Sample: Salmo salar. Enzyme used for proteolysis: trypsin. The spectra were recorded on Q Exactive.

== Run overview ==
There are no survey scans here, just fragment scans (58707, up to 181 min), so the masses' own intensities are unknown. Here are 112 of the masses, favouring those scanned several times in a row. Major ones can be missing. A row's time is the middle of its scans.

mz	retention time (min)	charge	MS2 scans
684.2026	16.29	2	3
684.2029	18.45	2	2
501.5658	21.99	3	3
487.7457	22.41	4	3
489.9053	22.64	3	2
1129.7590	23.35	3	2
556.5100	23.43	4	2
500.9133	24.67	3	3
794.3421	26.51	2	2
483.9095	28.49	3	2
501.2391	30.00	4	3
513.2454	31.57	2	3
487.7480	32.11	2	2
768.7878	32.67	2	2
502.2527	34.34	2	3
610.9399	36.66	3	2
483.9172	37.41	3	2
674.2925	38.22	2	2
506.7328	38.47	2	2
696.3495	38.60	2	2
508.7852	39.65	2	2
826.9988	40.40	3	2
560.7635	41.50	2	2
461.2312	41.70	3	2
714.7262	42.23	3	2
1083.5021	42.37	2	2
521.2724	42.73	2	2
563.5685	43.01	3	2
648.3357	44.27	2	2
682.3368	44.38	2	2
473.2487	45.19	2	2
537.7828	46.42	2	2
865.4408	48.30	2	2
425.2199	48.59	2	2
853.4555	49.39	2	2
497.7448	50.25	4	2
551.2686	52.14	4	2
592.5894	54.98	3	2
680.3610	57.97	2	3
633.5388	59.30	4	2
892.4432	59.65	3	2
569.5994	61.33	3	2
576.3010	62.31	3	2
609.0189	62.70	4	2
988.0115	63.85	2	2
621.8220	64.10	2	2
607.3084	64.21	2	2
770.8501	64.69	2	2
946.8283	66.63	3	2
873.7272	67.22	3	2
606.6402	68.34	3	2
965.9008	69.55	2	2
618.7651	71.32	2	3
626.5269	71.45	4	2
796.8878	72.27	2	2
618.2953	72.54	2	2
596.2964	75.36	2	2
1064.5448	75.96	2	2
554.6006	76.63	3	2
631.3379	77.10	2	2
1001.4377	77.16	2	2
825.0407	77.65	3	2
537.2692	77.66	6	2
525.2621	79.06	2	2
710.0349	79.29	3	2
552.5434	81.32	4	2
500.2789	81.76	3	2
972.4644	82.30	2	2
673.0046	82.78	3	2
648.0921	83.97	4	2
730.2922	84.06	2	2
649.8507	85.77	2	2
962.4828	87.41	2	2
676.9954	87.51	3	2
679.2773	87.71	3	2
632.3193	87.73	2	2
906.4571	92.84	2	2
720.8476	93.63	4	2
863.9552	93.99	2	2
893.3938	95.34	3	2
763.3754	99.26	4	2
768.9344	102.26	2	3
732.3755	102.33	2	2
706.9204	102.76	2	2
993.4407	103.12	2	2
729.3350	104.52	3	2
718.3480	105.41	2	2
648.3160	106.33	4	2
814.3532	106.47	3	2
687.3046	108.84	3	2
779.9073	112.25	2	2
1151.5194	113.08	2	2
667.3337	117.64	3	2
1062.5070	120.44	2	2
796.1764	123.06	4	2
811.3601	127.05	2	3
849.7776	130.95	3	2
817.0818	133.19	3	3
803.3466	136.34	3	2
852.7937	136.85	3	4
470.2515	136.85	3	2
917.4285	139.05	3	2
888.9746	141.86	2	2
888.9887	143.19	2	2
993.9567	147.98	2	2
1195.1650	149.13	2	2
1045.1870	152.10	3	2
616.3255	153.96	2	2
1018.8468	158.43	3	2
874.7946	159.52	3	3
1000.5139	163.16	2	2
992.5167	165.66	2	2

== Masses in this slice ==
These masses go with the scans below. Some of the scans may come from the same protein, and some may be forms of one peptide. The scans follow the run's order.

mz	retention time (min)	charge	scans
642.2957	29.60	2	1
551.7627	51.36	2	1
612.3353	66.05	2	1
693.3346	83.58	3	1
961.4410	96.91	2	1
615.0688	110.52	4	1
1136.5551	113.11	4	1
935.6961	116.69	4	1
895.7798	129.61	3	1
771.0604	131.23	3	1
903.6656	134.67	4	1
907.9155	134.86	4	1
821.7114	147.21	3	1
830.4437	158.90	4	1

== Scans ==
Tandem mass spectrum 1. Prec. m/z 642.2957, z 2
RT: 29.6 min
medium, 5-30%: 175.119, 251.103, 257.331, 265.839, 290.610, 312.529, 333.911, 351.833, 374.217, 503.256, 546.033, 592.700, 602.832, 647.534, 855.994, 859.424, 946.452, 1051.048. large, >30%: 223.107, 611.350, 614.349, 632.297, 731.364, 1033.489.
Peptide matches:
* SYSSQVEEAQR: 99%
Source protein: Procathepsin L (LOC106560797, A0A1S3KLI1)
Matched peaks:
m/z 223.11: a(2)+
m/z 1033.49: y(9)+
m/z 632.30: y(5)+
m/z 731.36: y(6)+
m/z 946.45: y(8)+
m/z 175.12: y(1)+
m/z 251.10: b(2)+
m/z 503.26: y(4)+
m/z 859.42: y(7)+
m/z 374.22: y(3)+

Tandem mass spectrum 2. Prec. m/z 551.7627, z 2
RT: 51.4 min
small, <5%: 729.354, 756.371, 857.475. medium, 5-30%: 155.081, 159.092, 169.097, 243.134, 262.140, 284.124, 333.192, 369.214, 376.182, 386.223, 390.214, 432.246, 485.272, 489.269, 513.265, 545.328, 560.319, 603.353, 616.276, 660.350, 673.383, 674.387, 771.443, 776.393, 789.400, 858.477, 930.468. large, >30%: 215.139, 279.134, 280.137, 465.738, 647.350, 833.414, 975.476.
Peptide matches:
* GDPGESGLGWK: 99%
Source protein: Complement C1q subcomponent subunit B (C1QB, C0HBS7)
Matched peaks:
m/z 833.41: y(8)+
m/z 465.74: y(9)++
m/z 647.35: y(6)+
m/z 776.39: y(7)+
m/z 390.21: y(3)+
m/z 159.09: Imm-W
m/z 284.12: internal-PGE
m/z 560.32: y(5)+
m/z 930.47: y(9)+
m/z 333.19: y(2)+
Probably mixed in: LESPAIINDK [z=2] - b(2)+ 243.13, y(2)+ 262.14, y(3)+ 376.18, y(4)+ 489.27, y(6)+ 673.38, y(8)+ 857.48

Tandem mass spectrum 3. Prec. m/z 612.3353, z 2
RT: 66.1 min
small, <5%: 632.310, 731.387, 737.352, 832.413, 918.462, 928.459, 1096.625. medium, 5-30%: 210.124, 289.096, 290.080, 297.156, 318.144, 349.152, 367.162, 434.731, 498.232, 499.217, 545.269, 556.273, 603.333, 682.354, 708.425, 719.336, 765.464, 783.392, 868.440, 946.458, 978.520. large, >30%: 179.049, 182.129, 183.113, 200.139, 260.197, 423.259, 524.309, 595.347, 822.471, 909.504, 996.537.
Peptide matches:
* QVSSGGLATYLK: 99%
Source protein: Complement C1q subcomponent subunit C (c1qc, A0ABM3CI90)
Matched peaks:
m/z 200.14: a(2)+
m/z 996.54: y(10)+
m/z 822.47: y(8)+
m/z 595.35: y(5)+
m/z 524.31: y(4)+
m/z 260.20: y(2)+
m/z 909.50: y(9)+
m/z 423.26: y(3)+
m/z 210.12: b(2)-H2O+
m/z 603.33: precursor-H2O++
m/z 783.39: b(9)-H2O+
m/z 682.35: b(8)-H2O+
m/z 297.16: b(3)-H2O+
m/z 499.22: b(6)-NH3+
m/z 978.52: y(10)-H2O+
m/z 498.23: b(6)-H2O+
m/z 946.46: b(10)-H2O+
m/z 708.43: y(6)+

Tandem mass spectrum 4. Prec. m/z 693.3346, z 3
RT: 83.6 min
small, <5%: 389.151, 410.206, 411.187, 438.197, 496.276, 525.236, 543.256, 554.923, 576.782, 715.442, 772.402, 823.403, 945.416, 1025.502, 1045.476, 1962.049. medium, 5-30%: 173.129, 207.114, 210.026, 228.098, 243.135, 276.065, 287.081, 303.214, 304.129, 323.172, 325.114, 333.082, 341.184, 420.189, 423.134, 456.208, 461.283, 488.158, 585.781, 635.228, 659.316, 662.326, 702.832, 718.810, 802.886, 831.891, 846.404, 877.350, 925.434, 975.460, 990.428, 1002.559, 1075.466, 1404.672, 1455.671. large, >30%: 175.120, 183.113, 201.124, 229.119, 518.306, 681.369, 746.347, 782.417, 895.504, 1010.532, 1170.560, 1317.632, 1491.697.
Peptide matches:
* LDGTSLSSFC(+57.02)DLTYGGTKR: 99%
Source protein: Complement C1q subcomponent subunit C (c1qc, A0ABM3CI90)
Matched peaks:
m/z 782.42: y(7)+
m/z 681.37: y(6)+
m/z 1170.56: y(10)+
m/z 518.31: y(5)+
m/z 201.12: a(2)+
m/z 895.50: y(8)+
m/z 1010.53: y(9)+
m/z 229.12: b(2)+
m/z 1491.70: y(13)+
m/z 1317.63: y(11)+
m/z 175.12: y(1)+
m/z 746.35: y(13)++
m/z 1404.67: y(12)+
m/z 341.18: y(6)++
m/z 461.28: y(4)+
m/z 702.83: y(12)++
m/z 585.78: y(10)++
m/z 846.40: y(15)++
m/z 276.07: internal-C(+57.02)D
m/z 659.32: y(11)++
m/z 802.89: y(14)++
m/z 423.13: internal-FC(+57.02)D
m/z 456.21: b(5)-H2O+
m/z 925.43: y(17)++
m/z 303.21: y(2)+
m/z 389.15: internal-C(+57.02)DL
m/z 576.78: y(10)-H2O++

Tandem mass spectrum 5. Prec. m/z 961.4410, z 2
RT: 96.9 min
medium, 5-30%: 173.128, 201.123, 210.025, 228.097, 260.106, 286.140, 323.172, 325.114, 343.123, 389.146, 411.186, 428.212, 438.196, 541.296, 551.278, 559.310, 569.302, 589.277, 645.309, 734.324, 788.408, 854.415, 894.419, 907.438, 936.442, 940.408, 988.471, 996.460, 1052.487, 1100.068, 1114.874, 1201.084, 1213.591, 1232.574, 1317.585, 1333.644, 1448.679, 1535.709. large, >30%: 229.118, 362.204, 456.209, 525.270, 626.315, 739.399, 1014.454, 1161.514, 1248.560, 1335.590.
Compared with scan 4, this peptide measures about 156.11 Da lighter. The peaks in common include scan 4's b(2)+. Moved by the same mass: scan 4's y(7)+ to 626.32 (y(6)+ here), y(8)+ to 739.40 (y(7)+ here), y(10)+ to 1014.45 (y(9)+ here), y(11)+ to 1161.51 (y(10)+ here), y(12)+ to 1248.56 (y(11)+ here).
Peptide matches:
* LDGTSLSSFC(+57.02)DLTYGGTK: 90%
Source protein: Complement C1q subcomponent subunit C (c1qc, A0ABM3CI90)
Matched peaks:
m/z 1335.59: y(12)+
m/z 525.27: y(5)+
m/z 1248.56: y(11)+
m/z 626.32: y(6)+
m/z 362.20: y(4)+
m/z 1161.51: y(10)+
m/z 1014.45: y(9)+
m/z 456.21: b(5)-H2O+
m/z 739.40: y(7)+
m/z 229.12: b(2)+
m/z 201.12: a(2)+
m/z 1448.68: y(13)+
m/z 1535.71: y(14)+
m/z 1317.59: y(12)-H2O+
m/z 286.14: b(3)+
m/z 389.15: internal-C(+57.02)DL

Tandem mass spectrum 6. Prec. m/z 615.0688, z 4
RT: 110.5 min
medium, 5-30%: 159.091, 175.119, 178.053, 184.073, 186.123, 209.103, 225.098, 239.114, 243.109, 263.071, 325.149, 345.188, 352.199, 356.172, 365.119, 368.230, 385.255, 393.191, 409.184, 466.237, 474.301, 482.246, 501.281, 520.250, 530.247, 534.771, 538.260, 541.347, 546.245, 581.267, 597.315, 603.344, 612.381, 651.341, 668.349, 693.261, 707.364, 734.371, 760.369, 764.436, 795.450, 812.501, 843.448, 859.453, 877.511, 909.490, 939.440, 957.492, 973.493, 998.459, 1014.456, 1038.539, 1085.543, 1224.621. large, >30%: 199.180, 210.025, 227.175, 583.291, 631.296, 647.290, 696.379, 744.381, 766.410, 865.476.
Peptide matches: none found
Several fragments fit a peptide of similar m/z: IILTHADLTM(+15.99)DIQNVITHSM(+15.99)R [z=4] - y(1)+ 175.12, b(2)+ 227.18, y(3)+ 409.18, y(4)+ 546.25, y(5)+ 647.29, b(7)+ 764.44, b(8)+ 877.51, y(8)+ 973.49

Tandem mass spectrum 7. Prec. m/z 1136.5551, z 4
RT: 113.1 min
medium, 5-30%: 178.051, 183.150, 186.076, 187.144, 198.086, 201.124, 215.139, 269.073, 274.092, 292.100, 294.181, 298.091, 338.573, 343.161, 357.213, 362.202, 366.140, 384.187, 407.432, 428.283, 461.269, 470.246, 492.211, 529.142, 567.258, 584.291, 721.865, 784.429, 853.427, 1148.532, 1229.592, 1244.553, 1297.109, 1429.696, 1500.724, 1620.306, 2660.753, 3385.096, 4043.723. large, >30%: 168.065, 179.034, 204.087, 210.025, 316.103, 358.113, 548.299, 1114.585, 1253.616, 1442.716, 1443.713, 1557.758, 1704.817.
Peptide matches: unidentified

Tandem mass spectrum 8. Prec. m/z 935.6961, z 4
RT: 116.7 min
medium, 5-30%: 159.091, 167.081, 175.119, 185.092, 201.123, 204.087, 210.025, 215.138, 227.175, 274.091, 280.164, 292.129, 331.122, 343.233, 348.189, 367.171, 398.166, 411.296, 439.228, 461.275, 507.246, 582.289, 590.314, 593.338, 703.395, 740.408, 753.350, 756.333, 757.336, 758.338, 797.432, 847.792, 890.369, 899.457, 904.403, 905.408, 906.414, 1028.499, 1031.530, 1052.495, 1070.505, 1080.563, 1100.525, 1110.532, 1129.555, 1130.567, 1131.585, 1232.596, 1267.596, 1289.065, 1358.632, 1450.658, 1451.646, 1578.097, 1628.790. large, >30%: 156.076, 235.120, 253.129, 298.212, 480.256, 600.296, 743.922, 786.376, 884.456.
Peptide matches:
* KDQEVWLETNDYNGMTGKPEGNSLFSGFLLNPH selected as M+2: 75%
* KDQEVWLETNDYN(+0.98)GMTGKPEGNSLFSGFLLNPH selected as M+1: 15%
The 1 Da shift has two readings: isotope or deamidation.
Source protein: Complement C1q subcomponent subunit C (c1qc, A0ABM3CI90)
Matched peaks (top candidate):
m/z 253.13: y(2)+
m/z 156.08: y(1)+
m/z 235.12: y(2)-H2O+
m/z 600.30: b(5)+
m/z 480.26: y(4)+
m/z 884.46: y(8)+
m/z 786.38: b(6)+
m/z 797.43: y(7)+
m/z 1031.53: y(9)+
m/z 367.17: y(3)+
m/z 899.46: b(7)+
m/z 227.18: internal-LL
m/z 1028.50: b(8)+
m/z 593.34: y(5)+
m/z 582.29: b(5)-H2O+
m/z 159.09: Imm-W
m/z 201.12: internal-SL
m/z 348.19: internal-SLF
m/z 1358.63: b(11)+
m/z 1289.07: b(23)-NH3++
m/z 398.17: internal-PEGN
m/z 1628.79: y(15)+
m/z 740.41: y(6)+
m/z 1130.57: b(9)+ 13C
m/z 292.13: internal-FSG
m/z 1129.56: b(9)+
m/z 331.12: internal-TND
m/z 1100.53: y(21)-NH3++

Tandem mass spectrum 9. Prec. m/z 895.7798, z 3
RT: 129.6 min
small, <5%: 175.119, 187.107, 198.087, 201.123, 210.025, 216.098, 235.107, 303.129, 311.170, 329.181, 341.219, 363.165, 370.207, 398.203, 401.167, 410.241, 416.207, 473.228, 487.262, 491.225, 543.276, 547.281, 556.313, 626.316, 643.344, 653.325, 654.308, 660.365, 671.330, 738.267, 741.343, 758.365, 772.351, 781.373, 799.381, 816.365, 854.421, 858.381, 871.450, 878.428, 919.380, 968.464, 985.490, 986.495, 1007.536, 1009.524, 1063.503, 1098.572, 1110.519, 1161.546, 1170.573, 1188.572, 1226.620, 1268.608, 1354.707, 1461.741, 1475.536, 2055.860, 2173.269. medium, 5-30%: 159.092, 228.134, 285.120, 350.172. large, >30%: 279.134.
Peptide matches:
* LC(+57.02)LVFKLDGTSLSSFC(+57.02)DLTYGGTK selected as M+3: 60%
Source protein: Complement C1q subcomponent subunit C (c1qc, A0ABM3CI90), if the peptide is right
Matched peaks:
m/z 854.42: y(8)+
m/z 1161.55: y(10)+
m/z 1268.61: b(23)++
m/z 626.32: y(6)+
m/z 370.21: y(7)++

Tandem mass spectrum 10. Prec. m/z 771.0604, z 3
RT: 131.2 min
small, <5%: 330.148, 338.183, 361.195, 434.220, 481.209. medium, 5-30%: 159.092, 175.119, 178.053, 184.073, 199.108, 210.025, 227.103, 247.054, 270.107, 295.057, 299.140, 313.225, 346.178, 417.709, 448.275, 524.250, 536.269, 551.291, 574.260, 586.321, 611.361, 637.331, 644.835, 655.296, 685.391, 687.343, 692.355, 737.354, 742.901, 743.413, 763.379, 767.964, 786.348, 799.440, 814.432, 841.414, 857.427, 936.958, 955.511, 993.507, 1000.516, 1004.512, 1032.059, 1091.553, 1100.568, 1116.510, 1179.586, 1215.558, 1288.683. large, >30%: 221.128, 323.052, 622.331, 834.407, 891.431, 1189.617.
Peptide matches:
* TFPLIFDVEASSLGPDANVYR: 99%
Source protein: NAD(P)(+)--arginine ADP-ribosyltransferase (LOC106602776, A0A1S3RFN6)
Matched peaks:
m/z 891.43: y(8)+
m/z 834.41: y(7)+
m/z 221.13: a(2)+
m/z 622.33: y(5)+
m/z 175.12: y(1)+
m/z 1004.51: y(9)+
m/z 586.32: internal-PLIFD
m/z 737.35: y(6)+
m/z 685.39: internal-PLIFDV
m/z 417.71: y(7)++
m/z 1091.55: y(10)+
m/z 551.29: y(4)+
m/z 270.11: internal-GPD
m/z 346.18: b(3)+
m/z 338.18: y(2)+

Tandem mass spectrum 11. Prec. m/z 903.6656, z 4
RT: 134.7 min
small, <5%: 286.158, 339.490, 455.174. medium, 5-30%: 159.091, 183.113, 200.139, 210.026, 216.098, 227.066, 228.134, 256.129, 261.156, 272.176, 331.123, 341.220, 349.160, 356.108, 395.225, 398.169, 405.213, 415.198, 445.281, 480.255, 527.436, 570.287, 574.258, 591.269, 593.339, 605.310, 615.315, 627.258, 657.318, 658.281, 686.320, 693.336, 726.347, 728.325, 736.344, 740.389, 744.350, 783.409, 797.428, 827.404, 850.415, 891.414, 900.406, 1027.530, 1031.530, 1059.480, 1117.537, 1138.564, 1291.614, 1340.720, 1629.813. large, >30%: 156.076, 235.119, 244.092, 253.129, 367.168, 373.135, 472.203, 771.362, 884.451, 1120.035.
Peptide matches:
* DQEVWLETNDYN(+0.98)GMTGKPEGNSLFSGFLLNPH selected as M+1: 60%
* DQEVWLETNDYNGMTGKPEGN(+0.98)SLFSGFLLNPH selected as M+1: 15%
* DQEVWLETN(+0.98)DYNGMTGKPEGNSLFSGFLLNPH selected as M+1: 10%
Source protein: Complement C1q subcomponent subunit C (c1qc, A0ABM3CI90)
Matched peaks (top candidate):
m/z 253.13: y(2)+
m/z 373.14: b(3)+
m/z 244.09: b(2)+
m/z 156.08: y(1)+
m/z 235.12: y(2)-H2O+
m/z 771.36: b(6)+
m/z 367.17: y(3)+
m/z 472.20: b(4)+
m/z 480.26: y(4)+
m/z 1031.53: y(9)+
m/z 658.28: b(5)+
m/z 797.43: y(7)+
m/z 159.09: Imm-W
m/z 593.34: y(5)+
m/z 228.13: internal-LN
m/z 200.14: internal-LN-CO
m/z 227.07: b(2)-NH3+
m/z 331.12: internal-TND
m/z 415.20: internal-EVW
m/z 605.31: y(17)+++
m/z 398.17: internal-PEGN
m/z 900.41: b(7)+
m/z 356.11: b(3)-NH3+
m/z 341.22: internal-LLN
m/z 216.10: a(2)+
m/z 405.21: internal-LFSG
m/z 349.16: y(3)-H2O+
m/z 455.17: b(4)-NH3+

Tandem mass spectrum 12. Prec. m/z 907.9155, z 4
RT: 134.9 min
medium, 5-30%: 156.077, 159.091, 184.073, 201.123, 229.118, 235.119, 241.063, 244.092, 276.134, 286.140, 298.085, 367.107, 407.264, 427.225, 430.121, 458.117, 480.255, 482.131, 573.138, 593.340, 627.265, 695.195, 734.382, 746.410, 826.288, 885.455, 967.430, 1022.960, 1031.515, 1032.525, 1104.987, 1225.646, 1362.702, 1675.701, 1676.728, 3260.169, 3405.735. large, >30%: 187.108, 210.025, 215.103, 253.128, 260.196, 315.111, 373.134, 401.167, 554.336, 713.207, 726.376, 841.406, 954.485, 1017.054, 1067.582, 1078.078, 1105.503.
Peptide matches:
* DQEVWLETNDYN(+0.98)GM(+15.99)TGKPEGNSLFSGFLLNPH selected as M+2: 40%
* DQEVWLETN(+0.98)DYNGM(+15.99)TGKPEGNSLFSGFLLNPH selected as M+2: 10%
* DQEVWLETNDYNGM(+15.99)TGKPEGN(+0.98)SLFSGFLLNPH selected as M+2: 10%
Source protein: Complement C1q subcomponent subunit C (c1qc, A0ABM3CI90), if the peptide is right
Matched peaks (top candidate):
m/z 253.13: y(2)+
m/z 373.13: b(3)+
m/z 244.09: b(2)+
m/z 156.08: y(1)+
m/z 1032.53: y(9)+ 13C
m/z 480.26: y(4)+
m/z 159.09: Imm-W
m/z 1031.52: y(9)+
m/z 235.12: y(2)-H2O+
m/z 593.34: y(5)+

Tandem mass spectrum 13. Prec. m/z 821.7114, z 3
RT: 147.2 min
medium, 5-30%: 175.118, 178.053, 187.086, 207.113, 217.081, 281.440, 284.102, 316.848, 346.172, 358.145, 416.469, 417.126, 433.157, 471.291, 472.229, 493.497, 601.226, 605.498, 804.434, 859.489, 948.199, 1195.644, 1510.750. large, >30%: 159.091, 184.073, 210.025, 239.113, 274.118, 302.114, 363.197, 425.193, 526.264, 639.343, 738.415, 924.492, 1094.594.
Peptide matches:
* DWTDTDFAADETGLWVIYSTR selected as M+1: 99%
Source protein: Olfactomedin-4 (si:ch211-194m7.8, A0A1S3KM81)
Matched peaks:
m/z 924.49: y(7)+
m/z 639.34: y(5)+
m/z 159.09: Imm-W
m/z 738.42: y(6)+
m/z 526.26: y(4)+
m/z 274.12: a(2)+
m/z 1094.59: y(9)+
m/z 302.11: b(2)+
m/z 363.20: y(3)+
m/z 175.12: y(1)+
m/z 1195.64: y(10)+
m/z 217.08: internal-TD
m/z 433.16: internal-TDTD
m/z 1510.75: y(13)+
m/z 346.17: y(3)-NH3+
m/z 601.23: b(5)-H2O+
m/z 284.10: b(2)-H2O+

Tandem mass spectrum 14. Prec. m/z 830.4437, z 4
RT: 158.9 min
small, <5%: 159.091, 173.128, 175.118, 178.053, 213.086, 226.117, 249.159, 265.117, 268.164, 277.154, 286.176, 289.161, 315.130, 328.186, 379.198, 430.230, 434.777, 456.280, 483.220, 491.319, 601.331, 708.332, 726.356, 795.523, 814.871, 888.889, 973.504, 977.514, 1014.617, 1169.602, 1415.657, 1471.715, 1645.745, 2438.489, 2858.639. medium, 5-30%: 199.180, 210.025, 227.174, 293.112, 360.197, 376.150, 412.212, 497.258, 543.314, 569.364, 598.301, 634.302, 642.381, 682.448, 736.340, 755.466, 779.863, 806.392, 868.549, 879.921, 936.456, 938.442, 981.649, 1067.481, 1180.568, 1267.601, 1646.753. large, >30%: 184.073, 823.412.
Peptide matches:
* SVKDLVLLLFETALLSSGFTLDDPQTHSNR selected as M+2: 45%
* SVKDLVILLFETALLSSGFTLDDPQTHSNR selected as M+2: 45%
I/L variants: identical fragment masses.
Source protein: Heat shock protein 90-alpha 1 (HS90A, C0HAB6)
Matched peaks (top candidate):
m/z 755.47: b(7)+
m/z 868.55: b(8)+
m/z 642.38: b(6)+
m/z 543.31: b(5)+
m/z 289.16: y(2)+
m/z 175.12: y(1)+
m/z 491.32: b(9)++
m/z 434.78: b(8)++
m/z 430.23: b(4)+

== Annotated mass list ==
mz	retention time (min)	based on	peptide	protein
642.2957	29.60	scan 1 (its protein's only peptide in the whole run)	SYSSQVEEAQR	Procathepsin L (A0A1S3KLI1) (rests on one peptide)
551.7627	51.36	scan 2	GDPGESGLGWK	C1QB
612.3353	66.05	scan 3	QVSSGGLATYLK	c1qc
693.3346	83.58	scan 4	LDGTSLSSFC(+57.02)DLTYGGTKR	c1qc
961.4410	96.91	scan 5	LDGTSLSSFC(+57.02)DLTYGGTK	c1qc
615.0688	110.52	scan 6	unknown	-
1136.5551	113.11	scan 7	unknown	-
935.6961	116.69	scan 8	KDQEVWLETNDYNGMTGKPEGNSLFSGFLLNPH selected as M+2 (uncertain)	c1qc
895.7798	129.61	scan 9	LC(+57.02)LVFKLDGTSLSSFC(+57.02)DLTYGGTK selected as M+3 (uncertain)	c1qc, if the peptide is right
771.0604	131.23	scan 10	TFPLIFDVEASSLGPDANVYR	NAD(P)(+)--arginine ADP-ribosyltransferase (A0A1S3RFN6)
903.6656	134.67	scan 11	DQEVWLETNDYN(+0.98)GMTGKPEGNSLFSGFLLNPH selected as M+1 (uncertain)	c1qc
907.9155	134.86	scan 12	DQEVWLETNDYN(+0.98)GM(+15.99)TGKPEGNSLFSGFLLNPH selected as M+2 (only a guess)	c1qc, if the peptide is right
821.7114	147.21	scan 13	DWTDTDFAADETGLWVIYSTR selected as M+1	si:ch211-194m7.8
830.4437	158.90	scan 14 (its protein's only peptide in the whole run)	SVKDLVLLLFETALLSSGFTLDDPQTHSNR selected as M+2 (I or L uncertain)	HS90A (rests on one peptide)

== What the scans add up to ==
- Scans 3, 4, 5, 8 and 11: 5 peptides of Complement C1q subcomponent subunit C (c1qc, A0ABM3CI90). These scans cover residues 179-242 of its 242 residues. Scans 9 and 12 may belong here too.